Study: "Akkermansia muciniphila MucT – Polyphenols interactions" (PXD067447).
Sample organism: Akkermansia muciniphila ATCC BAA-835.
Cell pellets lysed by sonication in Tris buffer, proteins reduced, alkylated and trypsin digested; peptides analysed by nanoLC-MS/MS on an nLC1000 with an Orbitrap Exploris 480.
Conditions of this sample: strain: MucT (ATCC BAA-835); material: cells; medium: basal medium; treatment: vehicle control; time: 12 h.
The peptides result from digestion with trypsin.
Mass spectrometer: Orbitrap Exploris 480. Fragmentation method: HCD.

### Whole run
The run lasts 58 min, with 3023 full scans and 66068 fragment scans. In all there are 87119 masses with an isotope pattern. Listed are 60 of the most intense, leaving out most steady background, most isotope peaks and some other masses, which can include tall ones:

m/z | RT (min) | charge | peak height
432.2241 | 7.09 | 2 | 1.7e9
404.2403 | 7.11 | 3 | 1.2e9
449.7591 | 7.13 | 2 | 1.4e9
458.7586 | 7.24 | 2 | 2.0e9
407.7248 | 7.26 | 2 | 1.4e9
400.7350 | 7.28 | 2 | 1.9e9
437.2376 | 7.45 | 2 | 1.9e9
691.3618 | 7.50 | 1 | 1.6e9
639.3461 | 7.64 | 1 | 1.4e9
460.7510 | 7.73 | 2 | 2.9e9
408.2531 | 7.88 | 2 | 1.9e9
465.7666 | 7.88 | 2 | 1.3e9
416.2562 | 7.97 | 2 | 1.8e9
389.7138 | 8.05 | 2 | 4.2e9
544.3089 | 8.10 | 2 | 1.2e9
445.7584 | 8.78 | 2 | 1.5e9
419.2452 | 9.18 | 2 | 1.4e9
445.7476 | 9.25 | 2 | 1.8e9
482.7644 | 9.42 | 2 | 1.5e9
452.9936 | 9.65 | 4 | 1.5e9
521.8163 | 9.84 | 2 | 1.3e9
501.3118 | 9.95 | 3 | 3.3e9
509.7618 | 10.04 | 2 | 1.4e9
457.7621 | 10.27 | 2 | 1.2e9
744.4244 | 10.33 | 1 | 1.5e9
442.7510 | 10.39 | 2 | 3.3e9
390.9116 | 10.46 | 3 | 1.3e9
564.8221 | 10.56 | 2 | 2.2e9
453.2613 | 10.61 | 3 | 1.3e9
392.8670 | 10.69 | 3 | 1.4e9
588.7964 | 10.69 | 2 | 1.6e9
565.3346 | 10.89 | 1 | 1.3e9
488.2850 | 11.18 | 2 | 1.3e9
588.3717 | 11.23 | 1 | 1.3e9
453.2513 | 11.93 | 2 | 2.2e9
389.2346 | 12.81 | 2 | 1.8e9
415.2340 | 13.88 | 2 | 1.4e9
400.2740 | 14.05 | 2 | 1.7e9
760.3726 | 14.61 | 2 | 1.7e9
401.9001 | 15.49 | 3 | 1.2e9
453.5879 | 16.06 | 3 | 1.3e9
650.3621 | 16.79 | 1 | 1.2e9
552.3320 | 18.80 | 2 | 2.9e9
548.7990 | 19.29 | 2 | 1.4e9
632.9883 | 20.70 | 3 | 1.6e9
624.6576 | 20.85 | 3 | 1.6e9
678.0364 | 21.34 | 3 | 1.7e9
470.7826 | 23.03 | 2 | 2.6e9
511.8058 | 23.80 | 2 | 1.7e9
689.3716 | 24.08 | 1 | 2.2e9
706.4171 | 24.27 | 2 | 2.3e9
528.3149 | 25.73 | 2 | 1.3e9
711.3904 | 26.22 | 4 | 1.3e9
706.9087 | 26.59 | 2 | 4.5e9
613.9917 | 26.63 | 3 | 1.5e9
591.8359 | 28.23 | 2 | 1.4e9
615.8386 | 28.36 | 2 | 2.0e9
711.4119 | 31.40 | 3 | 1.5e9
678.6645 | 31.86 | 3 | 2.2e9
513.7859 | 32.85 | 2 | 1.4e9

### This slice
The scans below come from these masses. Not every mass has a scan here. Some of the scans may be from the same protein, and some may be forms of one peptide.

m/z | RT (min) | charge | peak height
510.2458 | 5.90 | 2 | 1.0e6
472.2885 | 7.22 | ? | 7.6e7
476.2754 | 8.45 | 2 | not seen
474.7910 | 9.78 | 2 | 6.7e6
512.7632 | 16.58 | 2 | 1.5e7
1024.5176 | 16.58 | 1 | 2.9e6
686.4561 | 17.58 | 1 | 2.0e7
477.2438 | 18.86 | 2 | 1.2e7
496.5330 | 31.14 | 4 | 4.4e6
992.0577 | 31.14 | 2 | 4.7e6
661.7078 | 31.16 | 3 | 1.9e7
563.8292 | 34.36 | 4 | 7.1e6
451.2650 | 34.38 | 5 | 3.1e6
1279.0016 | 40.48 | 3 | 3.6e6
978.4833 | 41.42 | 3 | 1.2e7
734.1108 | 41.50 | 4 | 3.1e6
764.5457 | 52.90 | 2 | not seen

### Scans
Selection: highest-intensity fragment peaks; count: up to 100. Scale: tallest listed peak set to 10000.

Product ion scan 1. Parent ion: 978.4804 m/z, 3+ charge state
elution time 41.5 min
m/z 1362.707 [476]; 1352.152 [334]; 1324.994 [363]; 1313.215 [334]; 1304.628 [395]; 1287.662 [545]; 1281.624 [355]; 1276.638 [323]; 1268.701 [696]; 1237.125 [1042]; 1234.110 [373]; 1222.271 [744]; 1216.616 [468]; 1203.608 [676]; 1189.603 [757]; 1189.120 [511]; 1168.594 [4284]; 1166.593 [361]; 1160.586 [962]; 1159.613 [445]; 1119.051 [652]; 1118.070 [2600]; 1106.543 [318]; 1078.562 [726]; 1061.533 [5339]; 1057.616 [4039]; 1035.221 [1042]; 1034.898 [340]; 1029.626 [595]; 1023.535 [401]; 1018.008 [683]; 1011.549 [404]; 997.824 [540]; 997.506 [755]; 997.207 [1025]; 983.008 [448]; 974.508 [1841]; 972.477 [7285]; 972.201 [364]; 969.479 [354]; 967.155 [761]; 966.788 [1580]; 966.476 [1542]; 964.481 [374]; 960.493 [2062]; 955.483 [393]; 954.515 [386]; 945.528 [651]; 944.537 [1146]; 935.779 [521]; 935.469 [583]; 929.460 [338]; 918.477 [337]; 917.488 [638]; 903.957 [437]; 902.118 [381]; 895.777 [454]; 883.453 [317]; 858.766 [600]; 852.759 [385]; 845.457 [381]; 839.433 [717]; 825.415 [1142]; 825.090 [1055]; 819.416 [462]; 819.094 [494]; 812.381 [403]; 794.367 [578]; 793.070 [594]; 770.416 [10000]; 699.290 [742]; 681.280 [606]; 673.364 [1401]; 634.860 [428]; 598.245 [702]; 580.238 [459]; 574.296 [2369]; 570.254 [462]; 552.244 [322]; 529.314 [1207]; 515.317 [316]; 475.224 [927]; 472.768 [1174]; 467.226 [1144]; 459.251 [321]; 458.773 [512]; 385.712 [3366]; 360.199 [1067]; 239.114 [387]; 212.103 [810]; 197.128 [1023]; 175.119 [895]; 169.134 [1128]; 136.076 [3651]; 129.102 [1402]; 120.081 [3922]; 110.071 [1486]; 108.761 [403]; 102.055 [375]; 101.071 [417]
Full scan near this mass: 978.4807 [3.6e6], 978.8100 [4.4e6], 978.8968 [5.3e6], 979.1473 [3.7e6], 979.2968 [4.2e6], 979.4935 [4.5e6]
ID: ETETHTISDLEQQLSLAVAREDYER (confident)
Protein: UvrB/UvrC protein (Amuc_0057, B2ULB4)
Labelled peaks: 101.071 = imm. Q, 102.055 = a1, 110.071 = imm. H, 136.076 = imm. Y, 175.119 = y1, 467.226 = y3, 570.254 = a5, 580.238 = b5-H2O, 598.245 = b5, 681.280 = b6-H2O, 699.290 = b6, 794.367 = b7-H2O, 812.381 = b7, 839.433 = y14²⁺, 858.766 = y22³⁺, 903.957 = y15²⁺, 935.469 = y24³⁺, 960.493 = y16²⁺, 972.477 = precursor-H2O³⁺, 1018.008 = y17²⁺, 1061.533 = y18²⁺, 1118.070 = y19²⁺, 1168.594 = y20²⁺, 1203.608 = y10-H2O, 1234.110 = b22²⁺, 1237.125 = y21²⁺, 1287.662 = y22²⁺, 1352.152 = y23²⁺

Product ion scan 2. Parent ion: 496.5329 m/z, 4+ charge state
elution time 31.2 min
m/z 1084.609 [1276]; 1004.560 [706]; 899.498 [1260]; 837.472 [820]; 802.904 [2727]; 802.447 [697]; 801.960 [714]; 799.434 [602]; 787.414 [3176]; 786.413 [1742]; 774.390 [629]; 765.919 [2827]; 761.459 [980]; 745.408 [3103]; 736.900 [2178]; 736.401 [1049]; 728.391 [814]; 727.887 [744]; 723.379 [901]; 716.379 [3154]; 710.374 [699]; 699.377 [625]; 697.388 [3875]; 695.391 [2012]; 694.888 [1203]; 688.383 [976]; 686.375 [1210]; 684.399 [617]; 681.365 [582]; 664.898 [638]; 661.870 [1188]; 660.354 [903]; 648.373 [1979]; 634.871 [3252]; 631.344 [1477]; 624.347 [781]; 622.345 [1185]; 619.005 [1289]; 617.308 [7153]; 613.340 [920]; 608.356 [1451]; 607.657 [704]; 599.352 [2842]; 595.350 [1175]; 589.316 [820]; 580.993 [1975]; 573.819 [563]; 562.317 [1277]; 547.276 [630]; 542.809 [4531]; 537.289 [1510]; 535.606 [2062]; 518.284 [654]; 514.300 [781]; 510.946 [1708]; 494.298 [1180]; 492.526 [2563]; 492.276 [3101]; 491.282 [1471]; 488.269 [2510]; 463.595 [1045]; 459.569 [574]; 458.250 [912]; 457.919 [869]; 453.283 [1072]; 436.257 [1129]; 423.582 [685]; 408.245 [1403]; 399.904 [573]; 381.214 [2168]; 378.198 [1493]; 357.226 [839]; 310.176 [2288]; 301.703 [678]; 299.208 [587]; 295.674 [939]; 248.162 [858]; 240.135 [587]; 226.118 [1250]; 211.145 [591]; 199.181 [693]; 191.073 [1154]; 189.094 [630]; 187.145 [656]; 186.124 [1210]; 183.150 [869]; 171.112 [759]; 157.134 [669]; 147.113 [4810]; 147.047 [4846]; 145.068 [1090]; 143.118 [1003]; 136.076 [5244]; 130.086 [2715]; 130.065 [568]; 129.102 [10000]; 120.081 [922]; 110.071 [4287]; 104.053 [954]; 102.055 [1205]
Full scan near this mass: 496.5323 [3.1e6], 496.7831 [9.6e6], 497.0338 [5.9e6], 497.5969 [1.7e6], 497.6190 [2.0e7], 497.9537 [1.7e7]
ID: KNPLHALRELTDTLAYK (confident)
Protein: Fucosyltransferase C-terminal domain-containing protein (Amuc_0762, B2UQ63)
Labelled peaks: 102.055 = imm. E, 110.071 = imm. H, 129.102 = y1-H2O, 130.086 = y1-NH3, 136.076 = imm. Y, 147.113 = y1, 226.118 = b2-NH3, 295.674 = b5²⁺, 310.176 = y2, 381.214 = y3, 436.257 = b4-NH3, 453.283 = b4, 463.595 = b12³⁺, 492.276 = precursor-NH3⁴⁺, 492.526 = precursor-NH3⁴⁺ M+1, 494.298 = y4, 510.946 = y13³⁺, 580.993 = y15³⁺, 595.350 = y5, 619.005 = y16³⁺, 661.870 = y11²⁺, 686.375 = b12-NH3²⁺, 688.383 = y12-H2O²⁺, 694.888 = b12²⁺, 695.391 = b12²⁺ M+1, 697.388 = y12²⁺, 710.374 = y6, 736.401 = b13-H2O²⁺, 736.900 = b13-NH3²⁺, 745.408 = b13²⁺, 765.919 = y13²⁺, 801.960 = b14²⁺, 837.472 = b15²⁺

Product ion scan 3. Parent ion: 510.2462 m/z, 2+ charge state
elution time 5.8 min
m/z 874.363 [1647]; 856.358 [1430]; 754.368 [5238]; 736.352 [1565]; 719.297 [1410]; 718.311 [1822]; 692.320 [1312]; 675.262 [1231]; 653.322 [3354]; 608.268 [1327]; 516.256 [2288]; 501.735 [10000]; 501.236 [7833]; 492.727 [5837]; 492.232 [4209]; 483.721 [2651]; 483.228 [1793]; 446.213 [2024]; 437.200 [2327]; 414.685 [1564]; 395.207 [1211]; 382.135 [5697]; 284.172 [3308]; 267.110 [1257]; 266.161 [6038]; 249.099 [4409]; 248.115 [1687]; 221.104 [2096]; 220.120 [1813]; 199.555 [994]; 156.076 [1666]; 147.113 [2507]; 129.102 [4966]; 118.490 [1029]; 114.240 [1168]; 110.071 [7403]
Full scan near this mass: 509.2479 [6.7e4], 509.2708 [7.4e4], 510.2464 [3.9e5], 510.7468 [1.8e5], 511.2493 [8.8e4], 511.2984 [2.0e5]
ID: QHTHTMHK (confident)
Protein: Fucosyltransferase C-terminal domain-containing protein (Amuc_0762, B2UQ63)
Labelled peaks: 110.071 = imm. H, 129.102 = y1-H2O, 147.113 = y1, 248.115 = b2-H2O, 249.099 = b2-NH3, 266.161 = y2-H2O, 284.172 = y2, 437.200 = b7²⁺, 446.213 = y7²⁺, 501.236 = precursor-H2O²⁺, 501.735 = precursor-NH3²⁺, 516.256 = y4, 653.322 = y5, 718.311 = b6-H2O, 719.297 = b6-NH3, 736.352 = y6-H2O, 754.368 = y6, 856.358 = b7-NH3

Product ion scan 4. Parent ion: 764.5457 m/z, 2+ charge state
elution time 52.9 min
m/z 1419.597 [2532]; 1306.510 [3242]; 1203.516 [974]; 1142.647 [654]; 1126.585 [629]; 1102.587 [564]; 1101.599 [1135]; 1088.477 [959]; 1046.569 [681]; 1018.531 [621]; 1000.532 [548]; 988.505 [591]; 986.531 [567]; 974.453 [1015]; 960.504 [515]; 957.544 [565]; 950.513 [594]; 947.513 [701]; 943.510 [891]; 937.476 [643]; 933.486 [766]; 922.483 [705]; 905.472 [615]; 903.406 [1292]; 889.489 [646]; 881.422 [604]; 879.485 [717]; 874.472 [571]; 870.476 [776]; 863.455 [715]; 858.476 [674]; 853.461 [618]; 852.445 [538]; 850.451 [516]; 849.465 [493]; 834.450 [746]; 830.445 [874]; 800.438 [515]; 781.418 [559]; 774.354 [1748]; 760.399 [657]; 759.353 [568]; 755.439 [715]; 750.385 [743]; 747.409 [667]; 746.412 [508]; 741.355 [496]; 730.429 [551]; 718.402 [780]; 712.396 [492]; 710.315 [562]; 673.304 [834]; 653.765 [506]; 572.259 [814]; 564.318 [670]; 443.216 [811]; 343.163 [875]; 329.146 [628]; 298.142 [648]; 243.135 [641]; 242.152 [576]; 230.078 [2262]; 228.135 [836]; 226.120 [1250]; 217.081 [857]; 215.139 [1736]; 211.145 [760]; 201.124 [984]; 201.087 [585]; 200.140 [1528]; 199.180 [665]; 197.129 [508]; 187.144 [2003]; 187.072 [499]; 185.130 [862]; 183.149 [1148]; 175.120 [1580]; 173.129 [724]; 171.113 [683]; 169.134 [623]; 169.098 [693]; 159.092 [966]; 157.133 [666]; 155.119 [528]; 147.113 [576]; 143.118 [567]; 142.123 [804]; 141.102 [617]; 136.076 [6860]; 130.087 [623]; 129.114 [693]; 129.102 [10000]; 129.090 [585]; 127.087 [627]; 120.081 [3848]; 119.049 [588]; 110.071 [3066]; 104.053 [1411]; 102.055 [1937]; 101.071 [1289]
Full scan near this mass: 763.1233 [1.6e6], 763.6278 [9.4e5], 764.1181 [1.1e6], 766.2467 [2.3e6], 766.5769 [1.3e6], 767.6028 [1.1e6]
ID: unknown

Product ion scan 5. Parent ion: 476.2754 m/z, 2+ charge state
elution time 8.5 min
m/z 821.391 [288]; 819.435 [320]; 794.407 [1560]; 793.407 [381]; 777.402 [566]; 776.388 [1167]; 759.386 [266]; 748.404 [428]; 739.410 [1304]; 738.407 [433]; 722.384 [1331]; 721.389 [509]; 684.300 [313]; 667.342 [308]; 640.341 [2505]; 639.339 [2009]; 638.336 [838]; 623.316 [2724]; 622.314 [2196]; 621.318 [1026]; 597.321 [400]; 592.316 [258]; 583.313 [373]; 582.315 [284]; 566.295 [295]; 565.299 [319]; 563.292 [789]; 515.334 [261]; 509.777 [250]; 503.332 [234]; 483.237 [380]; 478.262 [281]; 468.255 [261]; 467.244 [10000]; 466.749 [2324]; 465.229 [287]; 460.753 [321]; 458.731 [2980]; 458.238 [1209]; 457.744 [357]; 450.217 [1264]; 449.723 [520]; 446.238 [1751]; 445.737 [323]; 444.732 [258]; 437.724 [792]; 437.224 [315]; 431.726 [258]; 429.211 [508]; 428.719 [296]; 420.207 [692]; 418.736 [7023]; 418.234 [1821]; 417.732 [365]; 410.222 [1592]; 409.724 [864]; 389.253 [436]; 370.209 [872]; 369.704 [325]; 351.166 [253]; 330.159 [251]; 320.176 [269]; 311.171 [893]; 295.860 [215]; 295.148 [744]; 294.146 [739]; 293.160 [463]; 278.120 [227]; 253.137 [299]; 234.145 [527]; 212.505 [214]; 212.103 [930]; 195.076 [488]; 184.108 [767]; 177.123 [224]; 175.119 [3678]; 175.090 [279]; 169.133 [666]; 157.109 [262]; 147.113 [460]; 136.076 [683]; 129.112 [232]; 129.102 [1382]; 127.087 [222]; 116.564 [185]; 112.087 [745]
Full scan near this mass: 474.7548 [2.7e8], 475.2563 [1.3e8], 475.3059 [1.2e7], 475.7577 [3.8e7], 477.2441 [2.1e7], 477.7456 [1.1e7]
ID: no peptide assigned

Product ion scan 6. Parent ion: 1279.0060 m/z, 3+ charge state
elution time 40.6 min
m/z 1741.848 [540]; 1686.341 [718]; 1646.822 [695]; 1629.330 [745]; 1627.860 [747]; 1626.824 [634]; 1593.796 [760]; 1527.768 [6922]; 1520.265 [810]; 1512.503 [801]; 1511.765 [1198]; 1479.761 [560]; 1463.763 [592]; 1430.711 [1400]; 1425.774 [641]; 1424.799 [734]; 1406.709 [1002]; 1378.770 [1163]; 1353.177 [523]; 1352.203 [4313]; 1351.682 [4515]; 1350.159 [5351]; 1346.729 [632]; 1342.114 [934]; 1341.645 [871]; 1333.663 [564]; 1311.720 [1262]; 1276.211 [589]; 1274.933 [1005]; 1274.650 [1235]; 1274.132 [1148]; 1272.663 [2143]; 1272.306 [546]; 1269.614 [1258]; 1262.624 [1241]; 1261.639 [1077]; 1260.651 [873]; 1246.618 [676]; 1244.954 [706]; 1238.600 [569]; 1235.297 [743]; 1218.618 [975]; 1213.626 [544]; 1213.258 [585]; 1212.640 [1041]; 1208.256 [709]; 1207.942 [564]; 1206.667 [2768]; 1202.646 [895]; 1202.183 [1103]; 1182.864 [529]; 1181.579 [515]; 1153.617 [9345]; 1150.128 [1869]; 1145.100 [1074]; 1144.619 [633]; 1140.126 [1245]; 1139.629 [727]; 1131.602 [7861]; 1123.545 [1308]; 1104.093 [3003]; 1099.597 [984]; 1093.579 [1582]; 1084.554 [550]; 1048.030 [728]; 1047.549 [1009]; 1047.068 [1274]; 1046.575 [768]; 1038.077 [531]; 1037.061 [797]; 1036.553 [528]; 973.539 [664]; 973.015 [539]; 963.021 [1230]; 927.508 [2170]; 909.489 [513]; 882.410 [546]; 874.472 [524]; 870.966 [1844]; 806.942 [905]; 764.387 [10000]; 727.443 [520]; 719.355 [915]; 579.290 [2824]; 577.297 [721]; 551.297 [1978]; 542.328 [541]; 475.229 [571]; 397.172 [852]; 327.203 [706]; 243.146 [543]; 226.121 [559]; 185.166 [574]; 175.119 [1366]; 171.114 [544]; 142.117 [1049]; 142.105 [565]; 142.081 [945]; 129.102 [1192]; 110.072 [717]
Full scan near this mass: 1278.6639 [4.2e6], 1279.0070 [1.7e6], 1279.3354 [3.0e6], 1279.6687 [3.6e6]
ID: no reliable match

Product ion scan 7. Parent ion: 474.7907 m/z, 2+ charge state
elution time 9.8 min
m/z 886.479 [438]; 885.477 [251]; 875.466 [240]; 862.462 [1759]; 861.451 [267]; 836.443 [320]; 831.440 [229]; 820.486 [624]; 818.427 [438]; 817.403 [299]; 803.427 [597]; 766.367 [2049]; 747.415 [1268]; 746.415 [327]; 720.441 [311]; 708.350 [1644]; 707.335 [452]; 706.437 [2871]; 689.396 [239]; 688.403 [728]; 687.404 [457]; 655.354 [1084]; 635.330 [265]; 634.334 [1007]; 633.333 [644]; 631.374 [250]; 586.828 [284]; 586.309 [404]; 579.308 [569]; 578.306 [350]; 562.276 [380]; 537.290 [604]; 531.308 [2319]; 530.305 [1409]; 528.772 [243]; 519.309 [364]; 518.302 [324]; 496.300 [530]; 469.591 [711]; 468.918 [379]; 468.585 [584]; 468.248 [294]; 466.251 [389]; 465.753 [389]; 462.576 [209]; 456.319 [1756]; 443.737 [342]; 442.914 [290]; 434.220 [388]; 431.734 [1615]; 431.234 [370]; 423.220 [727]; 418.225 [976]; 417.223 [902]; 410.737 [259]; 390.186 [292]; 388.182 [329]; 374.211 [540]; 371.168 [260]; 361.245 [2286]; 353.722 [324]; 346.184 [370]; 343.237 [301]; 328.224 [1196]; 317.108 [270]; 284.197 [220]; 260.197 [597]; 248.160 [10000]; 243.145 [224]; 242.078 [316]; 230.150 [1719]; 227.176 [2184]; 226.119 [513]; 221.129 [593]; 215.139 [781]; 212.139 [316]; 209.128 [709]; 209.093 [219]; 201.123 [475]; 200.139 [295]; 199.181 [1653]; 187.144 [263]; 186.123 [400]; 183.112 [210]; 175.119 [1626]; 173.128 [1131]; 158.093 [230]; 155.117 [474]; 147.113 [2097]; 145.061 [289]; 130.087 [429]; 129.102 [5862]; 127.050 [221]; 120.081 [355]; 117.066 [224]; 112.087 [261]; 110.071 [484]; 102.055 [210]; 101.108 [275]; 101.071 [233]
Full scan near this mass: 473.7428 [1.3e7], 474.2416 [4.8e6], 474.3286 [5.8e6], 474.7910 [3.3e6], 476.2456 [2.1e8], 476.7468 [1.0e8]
ID: KNPLHALR (fairly confident)
Protein: Fucosyltransferase C-terminal domain-containing protein (Amuc_0762, B2UQ63)
Labelled peaks: 101.108 = a1, 110.071 = imm. H, 112.087 = imm. R-NH3, 158.093 = y1-NH3, 175.119 = y1, 226.119 = b2-NH3, 243.145 = b2, 353.722 = y6²⁺, 496.300 = y4, 706.437 = y6, 820.486 = y7
Another precursor seems to contribute: GSDGVIAGNR (2+), giving 145.061 = b2, 317.108 = b4, 346.184 = y3, 417.223 = y4, 530.305 = y5

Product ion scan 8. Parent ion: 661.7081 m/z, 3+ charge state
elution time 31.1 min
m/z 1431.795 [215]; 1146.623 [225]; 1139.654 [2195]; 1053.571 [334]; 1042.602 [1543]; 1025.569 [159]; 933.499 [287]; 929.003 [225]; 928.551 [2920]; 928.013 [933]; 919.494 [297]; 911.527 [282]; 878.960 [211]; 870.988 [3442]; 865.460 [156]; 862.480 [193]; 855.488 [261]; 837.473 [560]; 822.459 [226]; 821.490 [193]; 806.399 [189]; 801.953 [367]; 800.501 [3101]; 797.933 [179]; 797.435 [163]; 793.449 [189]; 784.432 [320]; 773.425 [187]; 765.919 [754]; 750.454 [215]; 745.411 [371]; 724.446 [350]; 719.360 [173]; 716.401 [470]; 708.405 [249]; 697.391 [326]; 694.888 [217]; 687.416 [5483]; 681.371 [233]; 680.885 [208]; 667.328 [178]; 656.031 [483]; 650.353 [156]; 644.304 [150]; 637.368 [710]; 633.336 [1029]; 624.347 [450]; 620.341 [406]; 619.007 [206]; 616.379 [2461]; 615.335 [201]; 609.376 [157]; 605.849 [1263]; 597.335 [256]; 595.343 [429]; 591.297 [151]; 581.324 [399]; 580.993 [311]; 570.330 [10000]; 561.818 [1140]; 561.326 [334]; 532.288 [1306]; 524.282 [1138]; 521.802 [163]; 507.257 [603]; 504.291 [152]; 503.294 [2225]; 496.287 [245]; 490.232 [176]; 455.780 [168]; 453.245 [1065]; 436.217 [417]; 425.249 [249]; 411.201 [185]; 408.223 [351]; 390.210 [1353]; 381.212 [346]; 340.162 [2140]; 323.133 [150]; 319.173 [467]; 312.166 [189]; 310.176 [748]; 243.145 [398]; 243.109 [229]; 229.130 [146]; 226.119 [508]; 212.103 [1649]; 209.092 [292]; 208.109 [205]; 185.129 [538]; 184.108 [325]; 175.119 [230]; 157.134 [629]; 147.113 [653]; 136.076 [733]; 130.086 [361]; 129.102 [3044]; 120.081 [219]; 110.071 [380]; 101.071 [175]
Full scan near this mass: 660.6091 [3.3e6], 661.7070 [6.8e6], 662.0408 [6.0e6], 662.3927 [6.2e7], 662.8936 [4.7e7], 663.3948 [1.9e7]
Same neutral mass as scan 2, in a different charge state and at about the same time. Recurring here: that scan's y1, y2, y3, y5, y12²⁺, y13²⁺, y15³⁺ and y16³⁺.
ID: KNPLHALRELTDTLAYK (confident)
Protein: Fucosyltransferase C-terminal domain-containing protein (Amuc_0762, B2UQ63)
Labelled peaks: 110.071 = imm. H, 129.102 = y1-H2O, 130.086 = y1-NH3, 136.076 = imm. Y, 147.113 = y1, 226.119 = b2-NH3, 243.145 = b2, 310.176 = y2, 381.212 = y3, 521.802 = b9-NH3²⁺, 580.993 = y15³⁺, 581.324 = y15³⁺ M+1, 595.343 = y5, 619.007 = y16³⁺, 637.368 = b11²⁺, 656.031 = precursor-NH3³⁺, 694.888 = b12²⁺, 697.391 = y12²⁺, 745.411 = b13²⁺, 765.919 = y13²⁺, 793.449 = b14-NH3²⁺, 801.953 = b14²⁺, 822.459 = y14²⁺, 837.473 = b15²⁺, 862.480 = y15-NH3²⁺, 870.988 = y15²⁺, 919.494 = y16-NH3²⁺, 928.013 = y16²⁺
Another precursor seems to contribute: IAPNQLAIIASGR (2+), giving 175.119 = y1, 185.129 = b2, 319.173 = y3, 390.210 = y4, 503.294 = y5, 524.282 = b5, 616.379 = y6, 687.416 = y7, 708.405 = b7, 800.501 = y8, 821.490 = b8, 1042.602 = y10, 1139.654 = y11

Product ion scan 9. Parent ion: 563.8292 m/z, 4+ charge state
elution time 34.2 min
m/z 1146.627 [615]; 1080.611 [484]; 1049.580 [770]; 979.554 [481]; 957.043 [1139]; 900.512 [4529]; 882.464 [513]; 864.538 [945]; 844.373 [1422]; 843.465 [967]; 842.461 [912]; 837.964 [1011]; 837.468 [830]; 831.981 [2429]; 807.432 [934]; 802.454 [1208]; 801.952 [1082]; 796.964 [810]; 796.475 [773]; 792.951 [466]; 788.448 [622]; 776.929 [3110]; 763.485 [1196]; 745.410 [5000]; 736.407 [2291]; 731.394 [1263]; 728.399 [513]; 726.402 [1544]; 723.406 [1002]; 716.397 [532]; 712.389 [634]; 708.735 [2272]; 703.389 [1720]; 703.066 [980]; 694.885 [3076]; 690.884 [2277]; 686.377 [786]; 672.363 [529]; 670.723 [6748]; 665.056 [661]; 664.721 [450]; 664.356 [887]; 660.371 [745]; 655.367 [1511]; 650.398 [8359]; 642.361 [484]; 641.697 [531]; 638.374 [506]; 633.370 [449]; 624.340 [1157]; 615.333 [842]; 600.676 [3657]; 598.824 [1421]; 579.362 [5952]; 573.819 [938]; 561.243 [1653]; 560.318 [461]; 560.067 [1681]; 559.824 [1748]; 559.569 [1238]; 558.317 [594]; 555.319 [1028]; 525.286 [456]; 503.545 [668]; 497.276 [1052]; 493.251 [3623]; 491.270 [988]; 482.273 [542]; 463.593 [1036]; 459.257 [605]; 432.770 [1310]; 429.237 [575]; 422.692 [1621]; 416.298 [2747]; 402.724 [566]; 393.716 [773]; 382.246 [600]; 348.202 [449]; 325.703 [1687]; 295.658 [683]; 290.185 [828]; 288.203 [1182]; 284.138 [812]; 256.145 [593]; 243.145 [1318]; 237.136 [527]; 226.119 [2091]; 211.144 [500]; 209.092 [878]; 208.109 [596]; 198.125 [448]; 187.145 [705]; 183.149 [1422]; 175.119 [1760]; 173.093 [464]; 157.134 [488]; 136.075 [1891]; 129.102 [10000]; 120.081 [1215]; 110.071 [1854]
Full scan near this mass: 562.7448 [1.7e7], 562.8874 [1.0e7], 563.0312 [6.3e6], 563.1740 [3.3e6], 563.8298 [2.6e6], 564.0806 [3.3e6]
Against scan 2, the neutral mass is about 269.19 Da heavier. Recurring here: scan 2's b12²⁺, b12³⁺, b13²⁺, b14²⁺ and b15²⁺. Moved by the same mass: scan 2's y1 to 416.298 (y3 here), y2 to 579.362 (y4 here), y3 to 650.398 (y5 here), y4 to 763.485 (y6 here), y5 to 864.538 (y7 here).
ID: KNPLHALRELTDTLAYKIR (confident)
Protein: Fucosyltransferase C-terminal domain-containing protein (Amuc_0762, B2UQ63)
Labelled peaks: 110.071 = imm. H, 136.075 = imm. Y, 175.119 = y1, 183.149 = int(PL-CO), 211.144 = int(PL), 226.119 = b2-NH3, 243.145 = b2, 288.203 = y2, 290.185 = y4²⁺, 325.703 = y5²⁺, 348.202 = int(PLH), 382.246 = y6²⁺, 416.298 = y3, 432.770 = y7²⁺, 463.593 = b12³⁺, 497.276 = b13³⁺, 559.569 = precursor-NH3⁴⁺, 559.824 = precursor-NH3⁴⁺ M+1, 579.362 = y4, 600.676 = y15³⁺, 633.370 = y5-NH3, 638.374 = y16³⁺, 650.398 = y5, 670.723 = y17³⁺, 686.377 = b12-NH3²⁺, 694.885 = b12²⁺, 708.735 = y18³⁺, 736.407 = b13-H2O²⁺, 745.410 = b13²⁺, 763.485 = y6, 792.951 = b14-H2O²⁺, 801.952 = b14²⁺, 802.454 = b14²⁺ M+1, 831.981 = y14²⁺, 837.468 = b15²⁺, 837.964 = b15²⁺ M+1, 864.538 = y7, 900.512 = y15²⁺, 957.043 = y16²⁺, 979.554 = y8, 1080.611 = y9
Another precursor seems to contribute: HVAQGPLTAALFNKFLKEDR (4+), giving 237.136 = b2, 493.251 = b5, 660.371 = y5, 703.389 = b7, 807.432 = y6, 1049.580 = y8

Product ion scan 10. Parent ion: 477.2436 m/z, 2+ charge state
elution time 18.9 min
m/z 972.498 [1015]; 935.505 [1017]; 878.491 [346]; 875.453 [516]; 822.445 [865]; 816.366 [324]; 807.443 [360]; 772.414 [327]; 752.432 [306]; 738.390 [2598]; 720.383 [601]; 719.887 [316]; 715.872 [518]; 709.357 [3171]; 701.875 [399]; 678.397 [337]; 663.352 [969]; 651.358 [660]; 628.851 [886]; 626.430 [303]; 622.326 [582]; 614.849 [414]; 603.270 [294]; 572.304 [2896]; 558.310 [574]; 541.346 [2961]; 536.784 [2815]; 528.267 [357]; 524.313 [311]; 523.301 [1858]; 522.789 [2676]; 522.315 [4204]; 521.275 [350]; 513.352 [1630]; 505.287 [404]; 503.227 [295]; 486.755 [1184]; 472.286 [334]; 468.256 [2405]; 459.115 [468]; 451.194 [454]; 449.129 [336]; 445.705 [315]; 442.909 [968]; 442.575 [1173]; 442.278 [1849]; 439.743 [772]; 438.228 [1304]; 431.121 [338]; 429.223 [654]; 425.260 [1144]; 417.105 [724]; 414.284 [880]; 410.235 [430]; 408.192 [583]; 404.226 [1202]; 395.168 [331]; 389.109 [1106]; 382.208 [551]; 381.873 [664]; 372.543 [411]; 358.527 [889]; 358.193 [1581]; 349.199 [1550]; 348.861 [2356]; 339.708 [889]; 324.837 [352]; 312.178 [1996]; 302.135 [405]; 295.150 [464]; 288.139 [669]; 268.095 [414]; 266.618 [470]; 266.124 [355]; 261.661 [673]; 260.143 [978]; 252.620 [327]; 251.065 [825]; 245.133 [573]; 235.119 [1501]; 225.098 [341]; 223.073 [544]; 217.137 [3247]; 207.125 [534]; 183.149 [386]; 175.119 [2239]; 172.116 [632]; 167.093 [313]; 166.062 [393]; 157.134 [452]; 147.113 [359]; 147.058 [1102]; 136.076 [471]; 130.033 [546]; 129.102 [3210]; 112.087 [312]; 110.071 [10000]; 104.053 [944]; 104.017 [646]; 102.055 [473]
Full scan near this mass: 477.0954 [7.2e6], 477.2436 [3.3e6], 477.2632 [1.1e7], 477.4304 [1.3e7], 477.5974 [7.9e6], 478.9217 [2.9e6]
ID: MLSTICSAK (fairly confident)
Protein: Fucosyltransferase C-terminal domain-containing protein (Amuc_0762, B2UQ63)
Labelled peaks: 104.053 = imm. M, 129.102 = y1-H2O, 147.113 = y1, 217.137 = a2, 245.133 = b2, 408.192 = y4, 521.275 = y5, 622.326 = y6, 709.357 = y7, 822.445 = y8

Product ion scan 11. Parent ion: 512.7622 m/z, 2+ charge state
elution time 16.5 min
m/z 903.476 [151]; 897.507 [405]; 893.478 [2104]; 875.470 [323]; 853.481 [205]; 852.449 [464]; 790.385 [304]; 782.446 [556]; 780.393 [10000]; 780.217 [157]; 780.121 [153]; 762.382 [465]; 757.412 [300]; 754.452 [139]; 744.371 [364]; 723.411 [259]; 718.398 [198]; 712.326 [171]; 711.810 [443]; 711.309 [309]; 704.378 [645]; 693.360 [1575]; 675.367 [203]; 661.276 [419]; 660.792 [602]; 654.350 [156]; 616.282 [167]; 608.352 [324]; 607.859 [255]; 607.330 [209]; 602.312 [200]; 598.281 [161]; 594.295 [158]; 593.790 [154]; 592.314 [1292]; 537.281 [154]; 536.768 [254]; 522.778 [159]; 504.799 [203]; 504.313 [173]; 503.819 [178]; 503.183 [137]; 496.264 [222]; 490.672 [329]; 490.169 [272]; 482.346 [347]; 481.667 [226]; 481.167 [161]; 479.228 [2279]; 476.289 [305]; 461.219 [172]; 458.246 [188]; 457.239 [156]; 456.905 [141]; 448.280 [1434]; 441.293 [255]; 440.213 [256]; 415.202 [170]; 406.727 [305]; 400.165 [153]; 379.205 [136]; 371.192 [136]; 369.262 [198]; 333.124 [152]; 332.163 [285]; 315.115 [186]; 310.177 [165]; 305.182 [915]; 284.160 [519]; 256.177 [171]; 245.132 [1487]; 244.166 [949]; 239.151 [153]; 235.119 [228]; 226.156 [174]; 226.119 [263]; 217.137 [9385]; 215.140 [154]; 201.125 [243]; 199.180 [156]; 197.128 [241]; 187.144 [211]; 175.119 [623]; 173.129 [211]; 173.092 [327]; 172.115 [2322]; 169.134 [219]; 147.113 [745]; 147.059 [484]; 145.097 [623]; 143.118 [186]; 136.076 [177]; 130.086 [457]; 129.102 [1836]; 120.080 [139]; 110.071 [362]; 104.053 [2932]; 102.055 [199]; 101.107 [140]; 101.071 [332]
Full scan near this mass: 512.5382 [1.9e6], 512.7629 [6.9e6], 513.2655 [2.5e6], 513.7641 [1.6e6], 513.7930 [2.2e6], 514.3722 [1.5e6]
Relative to scan 10, this peptide measures about 71.04 Da heavier. Shared peaks include that scan's b2 and y1. Shifted by that mass: that scan's y4 to 479.228, y5 to 592.314, y6 to 693.360, y7 to 780.393, y8 to 893.478.
ID: MLSTIC[Propionamide]SAK (fairly confident)
Protein: Fucosyltransferase C-terminal domain-containing protein (Amuc_0762, B2UQ63)
Labelled peaks: 101.107 = imm. K, 104.053 = imm. M, 129.102 = y1-H2O, 130.086 = y1-NH3, 147.113 = y1, 187.144 = int(TI-CO), 197.128 = int(TI-H2O), 201.125 = y2-NH3, 215.140 = int(TI), 217.137 = a2, 245.132 = b2, 305.182 = y3, 315.115 = int(C[Propionamide]SA-H2O), 332.163 = b3, 333.124 = int(C[Propionamide]SA), 415.202 = b4-H2O, 461.219 = y4-H2O, 479.228 = y4, 592.314 = y5, 693.360 = y6, 762.382 = y7-H2O, 780.393 = y7, 875.470 = y8-H2O, 893.478 = y8

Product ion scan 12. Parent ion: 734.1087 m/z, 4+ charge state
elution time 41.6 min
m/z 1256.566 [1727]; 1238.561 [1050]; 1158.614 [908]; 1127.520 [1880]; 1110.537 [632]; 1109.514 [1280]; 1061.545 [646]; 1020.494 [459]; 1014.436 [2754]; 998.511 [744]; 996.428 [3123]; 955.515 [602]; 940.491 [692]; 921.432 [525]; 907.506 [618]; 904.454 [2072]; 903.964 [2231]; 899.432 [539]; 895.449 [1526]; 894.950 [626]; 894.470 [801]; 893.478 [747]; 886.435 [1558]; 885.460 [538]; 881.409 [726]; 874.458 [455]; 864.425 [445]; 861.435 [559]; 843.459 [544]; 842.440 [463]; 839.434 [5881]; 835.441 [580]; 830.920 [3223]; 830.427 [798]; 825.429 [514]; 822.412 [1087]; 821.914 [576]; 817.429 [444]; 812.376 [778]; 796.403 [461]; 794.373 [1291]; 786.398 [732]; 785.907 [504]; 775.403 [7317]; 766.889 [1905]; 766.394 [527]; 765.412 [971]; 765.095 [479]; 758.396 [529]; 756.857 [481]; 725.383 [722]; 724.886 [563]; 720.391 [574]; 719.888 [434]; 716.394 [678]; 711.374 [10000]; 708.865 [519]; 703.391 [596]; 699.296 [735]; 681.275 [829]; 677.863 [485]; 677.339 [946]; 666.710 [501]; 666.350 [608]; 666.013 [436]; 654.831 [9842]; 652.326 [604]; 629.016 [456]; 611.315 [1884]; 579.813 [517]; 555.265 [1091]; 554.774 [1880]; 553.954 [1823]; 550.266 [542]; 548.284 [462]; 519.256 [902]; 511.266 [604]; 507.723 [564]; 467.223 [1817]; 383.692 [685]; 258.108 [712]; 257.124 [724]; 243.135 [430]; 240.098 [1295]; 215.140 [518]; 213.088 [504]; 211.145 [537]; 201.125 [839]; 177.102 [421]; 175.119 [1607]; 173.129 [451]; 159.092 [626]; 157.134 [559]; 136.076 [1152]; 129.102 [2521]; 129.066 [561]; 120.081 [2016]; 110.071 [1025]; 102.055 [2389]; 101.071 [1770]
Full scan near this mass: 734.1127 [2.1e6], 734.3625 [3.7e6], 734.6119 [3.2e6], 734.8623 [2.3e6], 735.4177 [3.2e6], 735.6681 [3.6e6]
The same neutral mass as scan 1, in a different charge state and at about the same time. The peaks in common include that scan's b6, b7, y1, y3 and y14²⁺.
ID: ETETHTISDLEQQLSLAVAREDYER (confident)
Protein: UvrB/UvrC protein (Amuc_0057, B2ULB4)
Labelled peaks: 101.071 = imm. Q, 102.055 = a1, 110.071 = imm. H, 136.076 = imm. Y, 173.129 = int(IS-CO), 175.119 = y1, 201.125 = int(IS), 213.088 = b2-H2O, 215.140 = int(TI), 240.098 = int(EQ-H2O), 243.135 = int(LE), 257.124 = int(QQ), 258.108 = int(EQ), 467.223 = y3, 507.723 = b9²⁺, 519.256 = y8²⁺, 554.774 = y9²⁺, 555.265 = b10-H2O²⁺, 611.315 = y10²⁺, 654.831 = y11²⁺, 699.296 = b6, 711.374 = y12²⁺, 766.394 = y13-H2O²⁺, 766.889 = y13-NH3²⁺, 775.403 = y13²⁺, 794.373 = b7-H2O, 812.376 = b7, 830.427 = y14-H2O²⁺, 830.920 = y14-NH3²⁺, 839.434 = y14²⁺, 881.409 = b8-H2O, 894.950 = y15-H2O²⁺, 895.449 = y15-NH3²⁺, 996.428 = b9-H2O, 1014.436 = b9, 1109.514 = b10-H2O, 1127.520 = b10, 1238.561 = b11-H2O, 1256.566 = b11

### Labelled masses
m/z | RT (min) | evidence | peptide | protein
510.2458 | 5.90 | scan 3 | QHTHTMHK | Fucosyltransferase C-terminal domain-containing protein (B2UQ63)
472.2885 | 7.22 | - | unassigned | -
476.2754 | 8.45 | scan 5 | unassigned | -
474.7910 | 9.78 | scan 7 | KNPLHALR | Fucosyltransferase C-terminal domain-containing protein (B2UQ63)
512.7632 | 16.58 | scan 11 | MLSTIC[Propionamide]SAK | Fucosyltransferase C-terminal domain-containing protein (B2UQ63)
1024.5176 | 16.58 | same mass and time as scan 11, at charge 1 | MLSTIC[Propionamide]SAK | Fucosyltransferase C-terminal domain-containing protein (B2UQ63)
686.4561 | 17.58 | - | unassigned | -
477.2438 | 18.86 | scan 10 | MLSTICSAK | Fucosyltransferase C-terminal domain-containing protein (B2UQ63)
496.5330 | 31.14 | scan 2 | KNPLHALRELTDTLAYK | Fucosyltransferase C-terminal domain-containing protein (B2UQ63)
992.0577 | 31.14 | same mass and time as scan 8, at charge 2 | KNPLHALRELTDTLAYK | Fucosyltransferase C-terminal domain-containing protein (B2UQ63)
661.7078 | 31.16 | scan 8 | KNPLHALRELTDTLAYK | Fucosyltransferase C-terminal domain-containing protein (B2UQ63)
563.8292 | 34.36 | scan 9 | KNPLHALRELTDTLAYKIR | Fucosyltransferase C-terminal domain-containing protein (B2UQ63)
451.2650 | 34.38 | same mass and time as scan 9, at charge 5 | KNPLHALRELTDTLAYKIR | Fucosyltransferase C-terminal domain-containing protein (B2UQ63)
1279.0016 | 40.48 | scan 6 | unassigned | -
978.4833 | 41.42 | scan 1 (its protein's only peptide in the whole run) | ETETHTISDLEQQLSLAVAREDYER | UvrB/UvrC protein (B2ULB4) (rests on one peptide)
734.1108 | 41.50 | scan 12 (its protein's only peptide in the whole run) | ETETHTISDLEQQLSLAVAREDYER | UvrB/UvrC protein (B2ULB4) (rests on one peptide)
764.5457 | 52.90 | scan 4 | unassigned | -

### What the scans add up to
- Scans 2, 3, 7, 8, 9, 10 and 11: 5 peptides of Fucosyltransferase C-terminal domain-containing protein (Amuc_0762, B2UQ63). These scans cover residues 141-157 and 314-332 of its 343 residues.